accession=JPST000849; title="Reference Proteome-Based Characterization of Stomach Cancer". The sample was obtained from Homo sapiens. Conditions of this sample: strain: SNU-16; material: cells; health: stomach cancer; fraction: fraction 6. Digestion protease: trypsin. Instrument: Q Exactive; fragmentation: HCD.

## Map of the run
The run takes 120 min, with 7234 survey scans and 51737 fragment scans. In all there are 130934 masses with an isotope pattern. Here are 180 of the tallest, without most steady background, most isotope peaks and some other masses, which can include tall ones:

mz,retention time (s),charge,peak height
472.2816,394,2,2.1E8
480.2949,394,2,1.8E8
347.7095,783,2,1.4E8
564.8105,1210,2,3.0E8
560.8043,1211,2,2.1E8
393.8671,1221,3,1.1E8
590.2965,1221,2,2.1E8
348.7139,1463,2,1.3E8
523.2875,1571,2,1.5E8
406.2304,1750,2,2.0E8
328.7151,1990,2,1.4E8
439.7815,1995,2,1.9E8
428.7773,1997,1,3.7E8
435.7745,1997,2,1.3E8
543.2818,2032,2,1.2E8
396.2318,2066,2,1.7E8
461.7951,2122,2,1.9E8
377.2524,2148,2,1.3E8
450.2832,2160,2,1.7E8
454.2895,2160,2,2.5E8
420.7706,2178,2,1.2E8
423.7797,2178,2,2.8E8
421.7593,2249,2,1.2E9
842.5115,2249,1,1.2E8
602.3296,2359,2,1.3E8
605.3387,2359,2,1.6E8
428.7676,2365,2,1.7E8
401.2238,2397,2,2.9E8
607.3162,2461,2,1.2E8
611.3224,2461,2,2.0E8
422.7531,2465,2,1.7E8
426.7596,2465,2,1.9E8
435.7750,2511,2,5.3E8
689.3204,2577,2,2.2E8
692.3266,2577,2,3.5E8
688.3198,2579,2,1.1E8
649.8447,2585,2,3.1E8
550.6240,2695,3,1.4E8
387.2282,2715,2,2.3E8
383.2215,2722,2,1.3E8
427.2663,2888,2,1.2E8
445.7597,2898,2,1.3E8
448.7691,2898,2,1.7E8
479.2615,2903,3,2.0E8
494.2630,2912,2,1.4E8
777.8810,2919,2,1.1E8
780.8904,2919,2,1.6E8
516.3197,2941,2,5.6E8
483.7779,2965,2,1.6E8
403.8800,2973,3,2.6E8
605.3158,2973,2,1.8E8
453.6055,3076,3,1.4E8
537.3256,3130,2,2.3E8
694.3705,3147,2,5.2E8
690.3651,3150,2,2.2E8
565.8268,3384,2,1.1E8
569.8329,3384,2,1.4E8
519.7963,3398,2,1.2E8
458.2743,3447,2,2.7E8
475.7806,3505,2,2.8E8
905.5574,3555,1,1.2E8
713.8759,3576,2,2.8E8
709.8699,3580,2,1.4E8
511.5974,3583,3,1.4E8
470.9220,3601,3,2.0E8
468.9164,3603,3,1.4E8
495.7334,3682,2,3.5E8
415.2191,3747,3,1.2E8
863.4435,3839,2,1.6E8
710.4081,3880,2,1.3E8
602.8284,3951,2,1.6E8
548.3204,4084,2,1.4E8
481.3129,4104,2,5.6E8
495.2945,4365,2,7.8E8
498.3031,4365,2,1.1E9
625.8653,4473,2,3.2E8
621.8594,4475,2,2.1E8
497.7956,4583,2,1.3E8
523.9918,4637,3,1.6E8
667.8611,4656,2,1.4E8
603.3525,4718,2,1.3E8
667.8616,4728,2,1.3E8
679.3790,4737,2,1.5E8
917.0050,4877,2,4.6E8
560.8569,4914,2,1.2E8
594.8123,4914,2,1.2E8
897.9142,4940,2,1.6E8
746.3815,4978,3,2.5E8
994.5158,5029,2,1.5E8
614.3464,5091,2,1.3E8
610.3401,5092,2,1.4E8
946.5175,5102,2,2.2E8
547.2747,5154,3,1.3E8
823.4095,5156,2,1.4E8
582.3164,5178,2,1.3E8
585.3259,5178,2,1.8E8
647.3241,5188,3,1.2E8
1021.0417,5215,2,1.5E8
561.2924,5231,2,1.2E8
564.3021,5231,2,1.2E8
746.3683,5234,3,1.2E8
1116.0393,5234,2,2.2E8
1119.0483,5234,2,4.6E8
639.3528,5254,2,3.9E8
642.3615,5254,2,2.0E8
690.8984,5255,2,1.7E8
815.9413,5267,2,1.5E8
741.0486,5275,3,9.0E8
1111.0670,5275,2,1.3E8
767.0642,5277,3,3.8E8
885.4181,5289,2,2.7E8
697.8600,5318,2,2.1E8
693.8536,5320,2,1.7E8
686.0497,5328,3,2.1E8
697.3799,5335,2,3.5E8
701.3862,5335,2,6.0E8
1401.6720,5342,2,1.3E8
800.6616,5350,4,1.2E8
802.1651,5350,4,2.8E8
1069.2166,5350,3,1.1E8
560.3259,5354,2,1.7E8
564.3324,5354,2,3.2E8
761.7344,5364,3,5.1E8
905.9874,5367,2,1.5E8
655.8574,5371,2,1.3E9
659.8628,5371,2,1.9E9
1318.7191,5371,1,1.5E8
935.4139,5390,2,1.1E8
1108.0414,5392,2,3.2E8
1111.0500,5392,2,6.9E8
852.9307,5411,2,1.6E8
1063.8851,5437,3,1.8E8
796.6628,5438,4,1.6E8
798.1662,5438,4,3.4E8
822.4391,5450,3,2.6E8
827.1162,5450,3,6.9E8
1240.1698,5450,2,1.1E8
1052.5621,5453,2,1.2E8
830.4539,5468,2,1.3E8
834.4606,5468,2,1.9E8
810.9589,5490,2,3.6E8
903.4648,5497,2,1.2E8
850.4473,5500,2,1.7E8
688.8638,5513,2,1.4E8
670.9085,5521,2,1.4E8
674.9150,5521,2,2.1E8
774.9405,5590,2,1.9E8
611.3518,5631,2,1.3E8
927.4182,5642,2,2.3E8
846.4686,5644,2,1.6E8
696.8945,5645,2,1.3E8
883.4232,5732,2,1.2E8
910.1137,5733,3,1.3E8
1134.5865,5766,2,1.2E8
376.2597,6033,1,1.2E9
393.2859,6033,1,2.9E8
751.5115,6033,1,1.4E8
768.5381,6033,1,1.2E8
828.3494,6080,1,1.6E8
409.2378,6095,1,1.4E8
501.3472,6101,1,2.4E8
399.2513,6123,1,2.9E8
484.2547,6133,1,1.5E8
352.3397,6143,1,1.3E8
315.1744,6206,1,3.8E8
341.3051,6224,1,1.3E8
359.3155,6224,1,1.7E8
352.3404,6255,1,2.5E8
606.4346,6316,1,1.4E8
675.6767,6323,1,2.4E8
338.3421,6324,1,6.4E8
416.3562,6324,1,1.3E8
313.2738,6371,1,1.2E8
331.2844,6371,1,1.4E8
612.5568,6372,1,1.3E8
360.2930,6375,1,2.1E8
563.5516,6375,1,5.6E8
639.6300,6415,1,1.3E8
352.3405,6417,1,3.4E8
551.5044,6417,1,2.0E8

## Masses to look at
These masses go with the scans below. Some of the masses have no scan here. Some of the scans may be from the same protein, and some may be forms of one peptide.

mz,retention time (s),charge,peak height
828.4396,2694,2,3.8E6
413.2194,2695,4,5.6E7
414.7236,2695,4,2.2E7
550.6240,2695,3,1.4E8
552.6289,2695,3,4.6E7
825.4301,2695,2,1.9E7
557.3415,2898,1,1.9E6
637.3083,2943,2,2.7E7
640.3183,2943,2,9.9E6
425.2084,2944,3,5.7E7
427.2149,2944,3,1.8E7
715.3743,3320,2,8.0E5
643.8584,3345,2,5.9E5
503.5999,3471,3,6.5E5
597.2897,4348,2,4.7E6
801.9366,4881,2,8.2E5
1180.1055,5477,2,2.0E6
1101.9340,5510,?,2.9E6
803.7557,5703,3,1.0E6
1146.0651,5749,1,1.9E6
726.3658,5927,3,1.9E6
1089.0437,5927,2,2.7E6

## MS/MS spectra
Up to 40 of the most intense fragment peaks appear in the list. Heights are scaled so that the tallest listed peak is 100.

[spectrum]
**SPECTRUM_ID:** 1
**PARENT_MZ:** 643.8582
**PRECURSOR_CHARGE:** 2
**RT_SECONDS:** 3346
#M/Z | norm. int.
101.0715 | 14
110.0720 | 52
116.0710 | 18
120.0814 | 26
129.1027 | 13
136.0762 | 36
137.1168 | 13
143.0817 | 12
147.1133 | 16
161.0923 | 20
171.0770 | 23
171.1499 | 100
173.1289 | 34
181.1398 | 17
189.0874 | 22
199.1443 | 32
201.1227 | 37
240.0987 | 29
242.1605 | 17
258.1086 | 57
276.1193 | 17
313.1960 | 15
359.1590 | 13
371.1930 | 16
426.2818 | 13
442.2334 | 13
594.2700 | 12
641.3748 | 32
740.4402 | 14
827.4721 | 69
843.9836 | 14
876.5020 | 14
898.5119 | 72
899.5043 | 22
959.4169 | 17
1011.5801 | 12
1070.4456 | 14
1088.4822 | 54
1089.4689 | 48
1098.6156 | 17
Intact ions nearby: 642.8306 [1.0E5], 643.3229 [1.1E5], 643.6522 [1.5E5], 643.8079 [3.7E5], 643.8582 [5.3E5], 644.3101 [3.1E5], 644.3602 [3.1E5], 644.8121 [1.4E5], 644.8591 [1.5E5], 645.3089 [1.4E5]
First choice: STSLASVSQLASK(+8) [firm]
From: CDKN2A-interacting protein (CDKN2AIP, Q9NXV6)
Explained peaks: immonium Q 101.0715, y1-H2O 137.1168, a2 161.0923, b2-H2O 171.0770, b2 189.0874, y2 242.1605, b3-H2O 258.1086, b3 276.1193, y3 313.1960, b4-H2O 371.1930, y4 426.2818, b5-H2O 442.2334, y6 641.3748, y7 740.4402, y8 827.4721, y9 898.5119, y10 1011.5801, y11 1098.6156

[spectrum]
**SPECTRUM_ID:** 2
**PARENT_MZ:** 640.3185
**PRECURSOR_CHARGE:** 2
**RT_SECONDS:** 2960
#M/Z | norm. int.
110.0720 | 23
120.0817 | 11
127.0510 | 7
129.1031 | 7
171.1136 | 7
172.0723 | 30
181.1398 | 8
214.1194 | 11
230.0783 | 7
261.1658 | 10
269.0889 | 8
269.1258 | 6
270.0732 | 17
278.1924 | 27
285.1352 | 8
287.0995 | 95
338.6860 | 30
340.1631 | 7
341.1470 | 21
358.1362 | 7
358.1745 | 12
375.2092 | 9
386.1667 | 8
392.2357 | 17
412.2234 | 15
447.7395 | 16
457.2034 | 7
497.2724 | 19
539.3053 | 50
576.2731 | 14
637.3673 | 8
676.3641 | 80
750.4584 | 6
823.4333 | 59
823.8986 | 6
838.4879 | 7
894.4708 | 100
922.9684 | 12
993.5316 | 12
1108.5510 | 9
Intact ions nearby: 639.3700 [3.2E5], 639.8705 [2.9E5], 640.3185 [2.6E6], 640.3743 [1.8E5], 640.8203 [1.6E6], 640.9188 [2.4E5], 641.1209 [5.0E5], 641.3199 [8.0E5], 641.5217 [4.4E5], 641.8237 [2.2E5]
First choice: GNDVAFHFNPR(+6) [firm]
From: Galectin-3 (LGALS3, P17931)
Explained peaks: immonium H 110.0720, immonium F 120.0817, internal-VA 171.1136, b2 172.0723, y1 181.1398, internal-ND 230.0783, y2-NH3 261.1658, b3-H2O 269.0889, b3-NH3 270.0732, y2 278.1924, internal-FH 285.1352, b3 287.0995, y5 2+ 338.6860, a4 358.1745, y3-NH3 375.2092, b4 386.1667, y3 392.2357, y6 2+ 412.2234, y7 2+ 447.7395, b5 457.2034, y8 2+ 497.2724, y4 539.3053, y5 676.3641, y6 823.4333, y7 894.4708, y8 993.5316

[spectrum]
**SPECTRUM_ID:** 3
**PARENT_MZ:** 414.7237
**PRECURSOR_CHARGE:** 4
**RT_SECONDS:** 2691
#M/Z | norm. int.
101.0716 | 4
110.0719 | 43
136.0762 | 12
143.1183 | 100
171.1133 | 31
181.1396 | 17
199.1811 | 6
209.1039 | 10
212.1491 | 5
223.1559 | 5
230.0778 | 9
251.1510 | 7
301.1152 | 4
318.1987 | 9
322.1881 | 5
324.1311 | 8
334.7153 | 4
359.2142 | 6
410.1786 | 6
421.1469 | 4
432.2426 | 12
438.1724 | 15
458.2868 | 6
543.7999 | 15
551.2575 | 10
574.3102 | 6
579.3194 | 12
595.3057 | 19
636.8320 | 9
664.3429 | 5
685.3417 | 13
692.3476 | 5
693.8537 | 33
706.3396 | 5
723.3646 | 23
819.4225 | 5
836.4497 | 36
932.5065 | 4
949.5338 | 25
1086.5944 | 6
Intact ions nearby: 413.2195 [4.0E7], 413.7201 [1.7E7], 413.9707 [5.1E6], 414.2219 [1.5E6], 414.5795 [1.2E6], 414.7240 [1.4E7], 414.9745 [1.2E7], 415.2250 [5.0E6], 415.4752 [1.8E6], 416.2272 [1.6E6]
First choice: VAVNDAHLLQYNHR(+6) [firm]
From: Galectin-3 (LGALS3, P17931)
Explained peaks: immonium Q 101.0716, immonium H 110.0719, immonium Y 136.0762, a2 143.1183, b2 171.1133, y1 181.1396, internal-AH 209.1039, internal-HL-CO 223.1559, internal-ND 230.0778, internal-HL 251.1510, internal-NDA 301.1152, y2 318.1987, internal-AHL 322.1881, internal-DAH 324.1311, y3 432.2426, internal-NDAH 438.1724, y8 2+ 543.7999, y9 2+ 579.3194, y4 595.3057, y10 2+ 636.8320, y11-NH3 2+ 685.3417, y11 2+ 693.8537, y5-NH3 706.3396, y5 723.3646, y6-NH3 819.4225, y6 836.4497, y7-NH3 932.5065, y7 949.5338, y8 1086.5944

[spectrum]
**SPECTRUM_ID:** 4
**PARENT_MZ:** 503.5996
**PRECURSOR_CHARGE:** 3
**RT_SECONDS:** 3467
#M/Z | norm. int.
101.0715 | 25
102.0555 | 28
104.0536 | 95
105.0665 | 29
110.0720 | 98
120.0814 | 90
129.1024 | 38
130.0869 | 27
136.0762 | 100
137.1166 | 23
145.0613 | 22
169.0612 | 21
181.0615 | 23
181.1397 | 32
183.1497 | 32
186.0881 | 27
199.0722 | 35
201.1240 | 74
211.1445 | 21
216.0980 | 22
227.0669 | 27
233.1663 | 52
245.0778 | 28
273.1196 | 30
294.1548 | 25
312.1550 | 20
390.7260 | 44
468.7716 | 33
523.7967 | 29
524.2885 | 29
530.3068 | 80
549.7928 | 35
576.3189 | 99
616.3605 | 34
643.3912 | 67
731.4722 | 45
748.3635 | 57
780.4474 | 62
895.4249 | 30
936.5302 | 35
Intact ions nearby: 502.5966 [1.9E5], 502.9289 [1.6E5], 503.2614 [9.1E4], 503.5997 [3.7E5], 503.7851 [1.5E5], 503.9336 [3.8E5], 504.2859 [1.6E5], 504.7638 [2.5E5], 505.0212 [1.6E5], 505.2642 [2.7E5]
First choice: EDISQGVHISVYR(+6) [firm]
From: U4/U6 small nuclear ribonucleoprotein Prp3 (PRPF3, O43395)
Explained peaks: immonium Q 101.0715, a1 102.0555, immonium H 110.0720, immonium Y 136.0762, y1 181.1397, internal-QG 186.0881, internal-IS 201.1240, internal-SQ 216.0980, b2-H2O 227.0669, b2 245.0778, internal-SQG 273.1196, internal-GVH 294.1548, y6 2+ 390.7260, y8 2+ 468.7716, y9-H2O 2+ 523.7967, y9-NH3 2+ 524.2885, y4 530.3068, y10 2+ 576.3189, y5 643.3912, y6 780.4474, y8 936.5302

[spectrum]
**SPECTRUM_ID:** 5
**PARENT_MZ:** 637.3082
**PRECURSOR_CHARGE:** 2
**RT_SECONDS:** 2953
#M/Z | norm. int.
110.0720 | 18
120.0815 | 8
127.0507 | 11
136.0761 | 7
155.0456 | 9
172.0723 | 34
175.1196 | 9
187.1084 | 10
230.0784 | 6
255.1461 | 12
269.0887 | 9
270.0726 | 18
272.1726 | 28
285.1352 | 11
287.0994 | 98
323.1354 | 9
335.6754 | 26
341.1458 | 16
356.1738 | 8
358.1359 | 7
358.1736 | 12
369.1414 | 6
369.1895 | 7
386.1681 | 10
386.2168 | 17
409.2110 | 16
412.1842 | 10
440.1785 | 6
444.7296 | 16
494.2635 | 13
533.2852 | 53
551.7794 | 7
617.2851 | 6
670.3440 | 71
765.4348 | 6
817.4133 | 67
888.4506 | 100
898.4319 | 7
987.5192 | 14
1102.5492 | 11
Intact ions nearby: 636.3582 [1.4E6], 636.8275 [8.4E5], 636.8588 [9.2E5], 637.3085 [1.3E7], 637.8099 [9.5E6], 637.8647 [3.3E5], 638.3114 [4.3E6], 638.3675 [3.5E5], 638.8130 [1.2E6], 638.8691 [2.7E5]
Relative to scan 2, this peptide measures about 6.02 Da lighter. Shared peaks include scan 2's b2, b3 and b4. Shifted by that mass: scan 2's y1 to 175.1196, y2 to 272.1726, y3 to 386.2168, y4 to 533.2852, y5 to 670.3440.
First choice: GNDVAFHFNPR [firm]
From: Galectin-3 (LGALS3, P17931)
Explained peaks: immonium H 110.0720, immonium F 120.0815, b2-NH3 155.0456, b2 172.0723, y1 175.1196, internal-ND 230.0784, y2-NH3 255.1461, b3-H2O 269.0887, b3-NH3 270.0726, y2 272.1726, internal-FH 285.1352, b3 287.0994, y5 2+ 335.6754, internal-AFH 356.1738, a4 358.1736, b4-NH3 369.1414, y3-NH3 369.1895, b4 386.1681, y3 386.2168, y6 2+ 409.2110, b5-NH3 440.1785, y7 2+ 444.7296, y8 2+ 494.2635, y4 533.2852, y9 2+ 551.7794, y5 670.3440, y6 817.4133, y7 888.4506, y8 987.5192, y9 1102.5492

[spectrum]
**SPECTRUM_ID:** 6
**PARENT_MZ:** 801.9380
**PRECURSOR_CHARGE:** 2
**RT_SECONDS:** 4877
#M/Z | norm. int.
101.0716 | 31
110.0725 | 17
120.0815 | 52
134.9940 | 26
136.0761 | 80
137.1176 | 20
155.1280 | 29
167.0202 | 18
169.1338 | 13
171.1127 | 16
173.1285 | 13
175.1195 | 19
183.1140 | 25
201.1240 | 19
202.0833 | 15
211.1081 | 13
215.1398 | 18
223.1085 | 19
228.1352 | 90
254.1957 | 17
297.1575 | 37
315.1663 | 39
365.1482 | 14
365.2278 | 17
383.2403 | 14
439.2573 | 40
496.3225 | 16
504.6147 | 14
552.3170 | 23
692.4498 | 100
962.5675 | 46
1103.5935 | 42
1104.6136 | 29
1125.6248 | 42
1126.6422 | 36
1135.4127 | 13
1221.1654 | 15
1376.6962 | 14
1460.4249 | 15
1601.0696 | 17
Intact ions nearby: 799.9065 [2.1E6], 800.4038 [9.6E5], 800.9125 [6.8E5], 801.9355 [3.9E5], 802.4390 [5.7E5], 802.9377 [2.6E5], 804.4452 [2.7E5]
First choice: LNSYYGNVPVIEVK(+8) [firm]
From: Putative pre-mRNA-splicing factor ATP-dependent RNA helicase DHX32 (DHX32, Q7L7V1)
Explained peaks: immonium Y 136.0761, y1-H2O 137.1176, y1 155.1280, internal-NS 202.0833, b2-NH3 211.1081, b2 228.1352, y2 254.1957, b3-H2O 297.1575, b3 315.1663, internal-NSY 365.1482, y3-H2O 365.2278, y3 383.2403, internal-PVIE 439.2573, y4 496.3225, y6 692.4498, y9 962.5675, y10 1125.6248

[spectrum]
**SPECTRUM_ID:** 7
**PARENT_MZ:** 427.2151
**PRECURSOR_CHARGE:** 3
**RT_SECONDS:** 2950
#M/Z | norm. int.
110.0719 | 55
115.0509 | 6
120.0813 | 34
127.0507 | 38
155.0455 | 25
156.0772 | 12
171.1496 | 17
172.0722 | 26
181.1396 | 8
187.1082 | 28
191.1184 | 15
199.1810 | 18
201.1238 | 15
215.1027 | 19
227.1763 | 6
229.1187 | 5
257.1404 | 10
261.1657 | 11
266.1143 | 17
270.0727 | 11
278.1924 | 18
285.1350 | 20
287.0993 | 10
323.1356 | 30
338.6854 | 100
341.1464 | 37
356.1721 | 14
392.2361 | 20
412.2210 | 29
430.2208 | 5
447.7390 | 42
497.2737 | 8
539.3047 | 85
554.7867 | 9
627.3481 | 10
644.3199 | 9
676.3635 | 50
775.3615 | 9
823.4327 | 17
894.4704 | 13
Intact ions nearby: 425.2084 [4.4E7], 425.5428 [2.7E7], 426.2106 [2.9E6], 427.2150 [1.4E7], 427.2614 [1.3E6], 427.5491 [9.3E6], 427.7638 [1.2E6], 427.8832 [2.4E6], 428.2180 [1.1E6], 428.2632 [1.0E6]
Same neutral mass as scan 2, at another charge and at about the same time. The peaks in common include that scan's y4, y5, y5 2+, y6, y6 2+, y7, y7 2+ and y8 2+.
First choice: GNDVAFHFNPR(+6) [firm]
From: Galectin-3 (LGALS3, P17931)
Explained peaks: immonium H 110.0719, immonium F 120.0813, b2-NH3 155.0455, b2 172.0722, y1 181.1396, internal-DV-CO 187.1082, internal-DV 215.1027, internal-FH-CO 257.1404, y2-NH3 261.1657, b3-NH3 270.0727, y2 278.1924, internal-FH 285.1350, b3 287.0993, y5 2+ 338.6854, internal-AFH 356.1721, y3 392.2361, y6 2+ 412.2210, y7 2+ 447.7390, y8 2+ 497.2737, y4 539.3047, y9 2+ 554.7867, y5 676.3635, y6 823.4327, y7 894.4704

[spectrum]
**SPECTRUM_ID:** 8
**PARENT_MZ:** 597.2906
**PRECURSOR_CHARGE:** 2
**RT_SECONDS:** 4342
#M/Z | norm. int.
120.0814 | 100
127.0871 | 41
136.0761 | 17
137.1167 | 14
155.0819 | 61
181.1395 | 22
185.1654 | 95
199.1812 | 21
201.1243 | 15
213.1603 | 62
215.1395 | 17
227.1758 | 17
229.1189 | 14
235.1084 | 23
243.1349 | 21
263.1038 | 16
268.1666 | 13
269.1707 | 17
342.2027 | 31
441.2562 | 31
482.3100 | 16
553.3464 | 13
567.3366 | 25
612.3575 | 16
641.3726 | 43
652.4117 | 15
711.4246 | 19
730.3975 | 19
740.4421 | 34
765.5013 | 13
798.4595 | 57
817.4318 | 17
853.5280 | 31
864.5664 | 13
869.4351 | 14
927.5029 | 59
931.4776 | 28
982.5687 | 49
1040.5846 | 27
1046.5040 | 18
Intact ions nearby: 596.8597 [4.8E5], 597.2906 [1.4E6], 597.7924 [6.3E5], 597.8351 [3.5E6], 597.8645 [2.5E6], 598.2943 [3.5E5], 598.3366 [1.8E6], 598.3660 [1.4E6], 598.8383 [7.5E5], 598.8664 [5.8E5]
First choice: FDNSYSLWR(+6) [firm]
From: Golgi resident protein GCP60 (ACBD3, Q9H3P7)
Explained peaks: immonium F 120.0814, immonium Y 136.0761, y1 181.1395, a2 235.1084, b2 263.1038, y4 567.3366, y5 730.3975, y6 817.4318, y7 931.4776, y8 1046.5040

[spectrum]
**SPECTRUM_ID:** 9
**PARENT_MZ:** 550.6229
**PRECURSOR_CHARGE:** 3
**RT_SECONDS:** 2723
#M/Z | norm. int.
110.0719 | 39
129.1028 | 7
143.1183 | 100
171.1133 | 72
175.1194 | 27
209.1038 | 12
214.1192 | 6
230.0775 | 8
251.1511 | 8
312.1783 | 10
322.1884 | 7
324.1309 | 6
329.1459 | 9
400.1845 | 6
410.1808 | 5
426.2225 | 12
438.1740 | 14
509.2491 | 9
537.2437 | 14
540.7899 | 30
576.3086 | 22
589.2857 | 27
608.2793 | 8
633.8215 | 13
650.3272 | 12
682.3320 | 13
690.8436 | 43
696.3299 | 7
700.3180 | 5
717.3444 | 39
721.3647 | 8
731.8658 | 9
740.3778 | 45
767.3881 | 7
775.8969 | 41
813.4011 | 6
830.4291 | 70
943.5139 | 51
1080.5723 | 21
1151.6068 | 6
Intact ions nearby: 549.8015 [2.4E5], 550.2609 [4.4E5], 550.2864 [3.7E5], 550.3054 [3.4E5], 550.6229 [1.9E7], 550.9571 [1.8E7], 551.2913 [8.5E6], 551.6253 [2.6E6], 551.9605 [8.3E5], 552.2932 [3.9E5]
Against scan 3, this peptide measures about 6.02 Da lighter. Recurring here: scan 3's b2. Moved by the same mass: scan 3's y1 to 175.1194, y2 to 312.1783, y3 to 426.2225, y4 to 589.2857, y5 to 717.3444.
First choice: VAVNDAHLLQYNHR [firm]
From: Galectin-3 (LGALS3, P17931)
Explained peaks: immonium H 110.0719, a2 143.1183, b2 171.1133, y1 175.1194, internal-AH 209.1038, internal-VN 214.1192, internal-ND 230.0775, internal-HL 251.1511, y2 312.1783, internal-AHL 322.1884, internal-DAH 324.1309, internal-VND 329.1459, internal-AVND 400.1845, y3 426.2225, internal-NDAH 438.1740, y8 2+ 540.7899, y9 2+ 576.3086, y4 589.2857, y10 2+ 633.8215, y11-NH3 2+ 682.3320, y11 2+ 690.8436, y5-NH3 700.3180, y5 717.3444, y12-NH3 2+ 731.8658, y12 2+ 740.3778, y13-NH3 2+ 767.3881, y13 2+ 775.8969, y6-NH3 813.4011, y6 830.4291, y7 943.5139, y8 1080.5723, y9 1151.6068

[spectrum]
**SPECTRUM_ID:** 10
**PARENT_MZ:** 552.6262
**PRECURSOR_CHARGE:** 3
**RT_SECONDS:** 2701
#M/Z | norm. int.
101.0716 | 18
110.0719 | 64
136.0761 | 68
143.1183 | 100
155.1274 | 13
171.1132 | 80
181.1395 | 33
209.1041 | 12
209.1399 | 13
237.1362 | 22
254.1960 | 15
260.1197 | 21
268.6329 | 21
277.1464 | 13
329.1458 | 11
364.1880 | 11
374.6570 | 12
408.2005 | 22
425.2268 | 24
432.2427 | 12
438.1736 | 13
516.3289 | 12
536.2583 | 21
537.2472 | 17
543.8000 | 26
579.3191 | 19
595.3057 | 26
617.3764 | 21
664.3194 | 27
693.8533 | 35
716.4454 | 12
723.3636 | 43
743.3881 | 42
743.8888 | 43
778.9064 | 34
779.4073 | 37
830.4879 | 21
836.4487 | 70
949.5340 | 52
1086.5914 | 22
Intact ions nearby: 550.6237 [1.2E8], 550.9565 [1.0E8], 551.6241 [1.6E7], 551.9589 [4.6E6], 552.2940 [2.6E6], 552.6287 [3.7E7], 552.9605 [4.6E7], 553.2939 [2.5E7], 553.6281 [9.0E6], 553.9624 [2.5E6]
The same neutral mass as scan 3, in a different charge state and at about the same time. The peaks in common include that scan's y4, y5, y6, y7, y8, y8 2+, y9 2+ and y11 2+.
First choice: VAVNDAHLLQYNHR(+6) [good]
From: Galectin-3 (LGALS3, P17931)
Explained peaks: immonium Q 101.0716, immonium H 110.0719, immonium Y 136.0761, a2 143.1183, b2 171.1132, y1 181.1395, internal-AH 209.1041, internal-VND 329.1458, y3 432.2427, internal-NDAH 438.1736, y8 2+ 543.8000, y9 2+ 579.3191, y4 595.3057, y11 2+ 693.8533, y5 723.3636, y12 2+ 743.3881, y12 2+ isotope 743.8888, y13 2+ 778.9064, y13 2+ isotope 779.4073, y6 836.4487, y7 949.5340, y8 1086.5914

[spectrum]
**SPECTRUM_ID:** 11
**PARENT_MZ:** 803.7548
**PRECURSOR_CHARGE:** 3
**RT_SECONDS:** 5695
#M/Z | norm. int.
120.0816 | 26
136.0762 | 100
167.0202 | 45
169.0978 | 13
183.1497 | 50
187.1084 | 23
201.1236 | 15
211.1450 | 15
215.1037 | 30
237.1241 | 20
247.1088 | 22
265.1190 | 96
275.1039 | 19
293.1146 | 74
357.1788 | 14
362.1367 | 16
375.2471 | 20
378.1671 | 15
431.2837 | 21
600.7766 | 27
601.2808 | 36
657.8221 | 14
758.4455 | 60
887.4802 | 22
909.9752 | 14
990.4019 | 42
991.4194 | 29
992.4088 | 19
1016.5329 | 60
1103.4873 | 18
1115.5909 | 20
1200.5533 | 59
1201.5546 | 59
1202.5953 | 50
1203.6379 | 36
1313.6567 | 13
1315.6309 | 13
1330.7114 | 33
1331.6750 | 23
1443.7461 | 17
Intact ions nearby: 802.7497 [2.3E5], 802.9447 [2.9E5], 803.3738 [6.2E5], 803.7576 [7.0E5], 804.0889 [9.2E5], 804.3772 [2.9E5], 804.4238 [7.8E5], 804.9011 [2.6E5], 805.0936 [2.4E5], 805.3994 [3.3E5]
First choice: VDYTLSSSLLQSVEEPMVHLR(+6) [good]
From: COMM domain-containing protein 4 (COMMD4, Q9H0A8)
Explained peaks: immonium Y 136.0762, a2 187.1084, b2 215.1037, b3 378.1671, y3 431.2837, y6 758.4455, y7 887.4802, y8 1016.5329, y9 1115.5909, y11-NH3 1313.6567

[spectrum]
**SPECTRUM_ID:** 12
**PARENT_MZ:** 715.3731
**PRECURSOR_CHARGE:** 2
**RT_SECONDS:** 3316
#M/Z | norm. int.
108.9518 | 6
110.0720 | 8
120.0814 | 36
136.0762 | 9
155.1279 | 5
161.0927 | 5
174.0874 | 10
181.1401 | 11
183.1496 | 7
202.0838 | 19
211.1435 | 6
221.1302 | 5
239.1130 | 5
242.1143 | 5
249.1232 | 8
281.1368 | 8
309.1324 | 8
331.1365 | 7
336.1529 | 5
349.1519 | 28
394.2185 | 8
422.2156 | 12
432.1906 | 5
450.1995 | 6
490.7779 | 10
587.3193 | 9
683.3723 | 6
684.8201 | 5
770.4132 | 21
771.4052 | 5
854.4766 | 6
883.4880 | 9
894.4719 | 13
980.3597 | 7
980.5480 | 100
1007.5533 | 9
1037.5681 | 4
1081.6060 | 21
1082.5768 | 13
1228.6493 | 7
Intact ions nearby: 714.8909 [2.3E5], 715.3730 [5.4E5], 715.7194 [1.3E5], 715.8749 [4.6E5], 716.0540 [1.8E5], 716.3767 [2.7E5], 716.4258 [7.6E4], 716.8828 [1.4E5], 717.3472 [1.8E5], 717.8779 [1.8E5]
First choice: NSFTPLSSSNTIR(+6) [firm]
From: 6-phosphofructo-2-kinase/fructose-2,6-bisphosphatase 2 (PFKFB2, O60825)
Explained peaks: immonium F 120.0814, a2 174.0874, y1 181.1401, internal-PL-CO 183.1496, b2 202.0838, internal-PL 211.1435, internal-FT-CO 221.1302, internal-FT 249.1232, b3-H2O 331.1365, b3 349.1519, b4-H2O 432.1906, b4 450.1995, y9 2+ 490.7779, y6 683.3723, y7 770.4132, y8 883.4880, y9 980.5480, y10 1081.6060, y11 1228.6493

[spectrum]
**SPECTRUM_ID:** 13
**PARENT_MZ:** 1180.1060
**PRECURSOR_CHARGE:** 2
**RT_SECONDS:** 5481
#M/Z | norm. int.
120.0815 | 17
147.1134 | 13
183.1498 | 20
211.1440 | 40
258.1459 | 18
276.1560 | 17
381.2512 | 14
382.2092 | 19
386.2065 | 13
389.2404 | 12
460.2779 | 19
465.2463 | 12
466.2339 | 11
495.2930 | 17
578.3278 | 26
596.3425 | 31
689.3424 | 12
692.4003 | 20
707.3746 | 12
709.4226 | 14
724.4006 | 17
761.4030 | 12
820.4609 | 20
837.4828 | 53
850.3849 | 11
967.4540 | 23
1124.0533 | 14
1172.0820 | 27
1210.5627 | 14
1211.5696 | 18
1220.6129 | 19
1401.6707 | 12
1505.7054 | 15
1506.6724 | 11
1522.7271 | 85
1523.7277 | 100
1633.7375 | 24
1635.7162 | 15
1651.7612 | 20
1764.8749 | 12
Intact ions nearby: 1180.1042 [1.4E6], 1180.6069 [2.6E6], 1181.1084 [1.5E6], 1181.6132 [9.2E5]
First choice: LPIGNTIQPSQAATFMNDAIEK [firm]
From: U4/U6 small nuclear ribonucleoprotein Prp3 (PRPF3, O43395)
Explained peaks: immonium F 120.0815, y1 147.1134, a2 183.1498, b2 211.1440, y2-H2O 258.1459, y2 276.1560, b4 381.2512, internal-PIGN 382.2092, internal-IGNT 386.2065, y3 389.2404, y4 460.2779, b5 495.2930, b6-H2O 578.3278, b6 596.3425, y6 689.3424, b7-NH3 692.4003, b7 709.4226, b8-NH3 820.4609, b8 837.4828, y8 967.4540, y11 1210.5627, y11 isotope 1211.5696, y14-NH3 1505.7054, y14 1522.7271, y14 isotope 1523.7277, y15-NH3 1633.7375

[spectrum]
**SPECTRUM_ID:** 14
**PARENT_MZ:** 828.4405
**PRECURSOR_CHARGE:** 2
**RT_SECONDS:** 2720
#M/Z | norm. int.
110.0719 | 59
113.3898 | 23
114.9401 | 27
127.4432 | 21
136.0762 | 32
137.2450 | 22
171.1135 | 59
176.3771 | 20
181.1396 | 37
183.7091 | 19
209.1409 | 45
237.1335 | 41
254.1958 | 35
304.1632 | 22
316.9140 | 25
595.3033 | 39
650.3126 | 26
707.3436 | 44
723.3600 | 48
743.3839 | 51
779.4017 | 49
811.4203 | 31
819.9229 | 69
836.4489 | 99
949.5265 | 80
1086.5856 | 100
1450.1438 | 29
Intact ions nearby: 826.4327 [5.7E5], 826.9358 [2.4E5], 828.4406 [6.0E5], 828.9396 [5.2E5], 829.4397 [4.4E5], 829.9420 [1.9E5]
Same neutral mass as scan 3, at another charge and at about the same time. The peaks in common include scan 3's b2, y1, y4, y5, y6, y7 and y8.
First choice: VAVNDAHLLQYNHR(+6) [firm]
From: Galectin-3 (LGALS3, P17931)
Explained peaks: immonium H 110.0719, immonium Y 136.0762, b2 171.1135, y1 181.1396, y4 595.3033, b7 707.3436, y5 723.3600, y12 2+ 743.3839, parent-NH3 2+ 819.9229, y6 836.4489, y7 949.5265, y8 1086.5856

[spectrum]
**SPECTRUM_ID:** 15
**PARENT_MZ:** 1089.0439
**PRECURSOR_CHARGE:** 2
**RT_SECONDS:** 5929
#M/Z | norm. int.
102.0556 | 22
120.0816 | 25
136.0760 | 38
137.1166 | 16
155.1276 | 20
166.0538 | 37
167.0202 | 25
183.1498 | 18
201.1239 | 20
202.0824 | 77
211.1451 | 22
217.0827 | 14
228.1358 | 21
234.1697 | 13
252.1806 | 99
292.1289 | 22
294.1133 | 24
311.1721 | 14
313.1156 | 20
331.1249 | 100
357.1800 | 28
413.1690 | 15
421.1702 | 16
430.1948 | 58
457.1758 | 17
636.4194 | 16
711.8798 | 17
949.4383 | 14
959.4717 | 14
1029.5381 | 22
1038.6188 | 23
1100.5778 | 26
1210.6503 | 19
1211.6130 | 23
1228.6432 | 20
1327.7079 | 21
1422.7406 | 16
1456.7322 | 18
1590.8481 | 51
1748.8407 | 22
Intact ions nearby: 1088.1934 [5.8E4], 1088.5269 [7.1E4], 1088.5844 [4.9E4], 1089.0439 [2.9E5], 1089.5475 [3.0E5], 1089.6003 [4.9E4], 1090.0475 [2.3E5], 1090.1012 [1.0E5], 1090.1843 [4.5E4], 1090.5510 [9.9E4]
First choice: NSEVYQEVQAMFDTLGIPK(+8) [firm]
From: Protein FAM98B (FAM98B, Q52LJ0)
Explained peaks: immonium E 102.0556, immonium F 120.0816, immonium Y 136.0760, y1-H2O 137.1166, y1 155.1276, internal-IP-CO 183.1498, b2 202.0824, internal-IP 211.1451, internal-SE 217.0827, internal-VQ 228.1358, y2-H2O 234.1697, y2 252.1806, internal-YQ 292.1289, b3-H2O 313.1156, b3 331.1249, internal-QEV 357.1800, b4-NH3 413.1690, internal-YQE 421.1702, b4 430.1948, y6 636.4194, b8 949.4383, y9 1029.5381, y10 1100.5778, y11-H2O 1210.6503, y11-NH3 1211.6130, y11 1228.6432, y12 1327.7079, y13 1456.7322

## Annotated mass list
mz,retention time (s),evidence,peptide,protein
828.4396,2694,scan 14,VAVNDAHLLQYNHR(+6),LGALS3
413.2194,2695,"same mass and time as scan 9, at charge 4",VAVNDAHLLQYNHR,LGALS3
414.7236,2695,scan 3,VAVNDAHLLQYNHR(+6),LGALS3
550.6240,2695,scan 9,VAVNDAHLLQYNHR,LGALS3
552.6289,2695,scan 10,VAVNDAHLLQYNHR(+6),LGALS3
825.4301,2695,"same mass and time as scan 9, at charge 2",VAVNDAHLLQYNHR,LGALS3
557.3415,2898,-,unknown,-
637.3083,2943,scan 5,GNDVAFHFNPR,LGALS3
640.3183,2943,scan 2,GNDVAFHFNPR(+6),LGALS3
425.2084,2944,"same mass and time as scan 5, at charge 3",GNDVAFHFNPR,LGALS3
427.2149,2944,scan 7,GNDVAFHFNPR(+6),LGALS3
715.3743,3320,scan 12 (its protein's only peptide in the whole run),NSFTPLSSSNTIR(+6),PFKFB2 (rests on one peptide)
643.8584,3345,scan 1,STSLASVSQLASK(+8),CDKN2AIP
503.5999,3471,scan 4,EDISQGVHISVYR(+6),PRPF3
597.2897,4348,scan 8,FDNSYSLWR(+6),ACBD3
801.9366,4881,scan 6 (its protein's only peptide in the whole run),LNSYYGNVPVIEVK(+8),DHX32 (rests on one peptide)
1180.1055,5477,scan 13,LPIGNTIQPSQAATFMNDAIEK,PRPF3
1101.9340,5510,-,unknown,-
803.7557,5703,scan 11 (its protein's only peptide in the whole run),VDYTLSSSLLQSVEEPMVHLR(+6),COMMD4 (rests on one peptide)
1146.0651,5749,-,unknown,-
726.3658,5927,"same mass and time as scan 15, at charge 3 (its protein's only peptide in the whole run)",NSEVYQEVQAMFDTLGIPK(+8),FAM98B (rests on one peptide)
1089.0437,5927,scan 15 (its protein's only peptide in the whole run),NSEVYQEVQAMFDTLGIPK(+8),FAM98B (rests on one peptide)

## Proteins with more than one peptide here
- Scans 2, 3, 5, 7, 9, 10 and 14: 2 peptides of Galectin-3 (LGALS3, P17931). These scans cover residues 152-162 and 211-224 of its 250 residues.
- Scans 4 and 13: 2 peptides of U4/U6 small nuclear ribonucleoprotein Prp3 (PRPF3, O43395). These scans cover residues 181-202 and 535-547 of its 683 residues.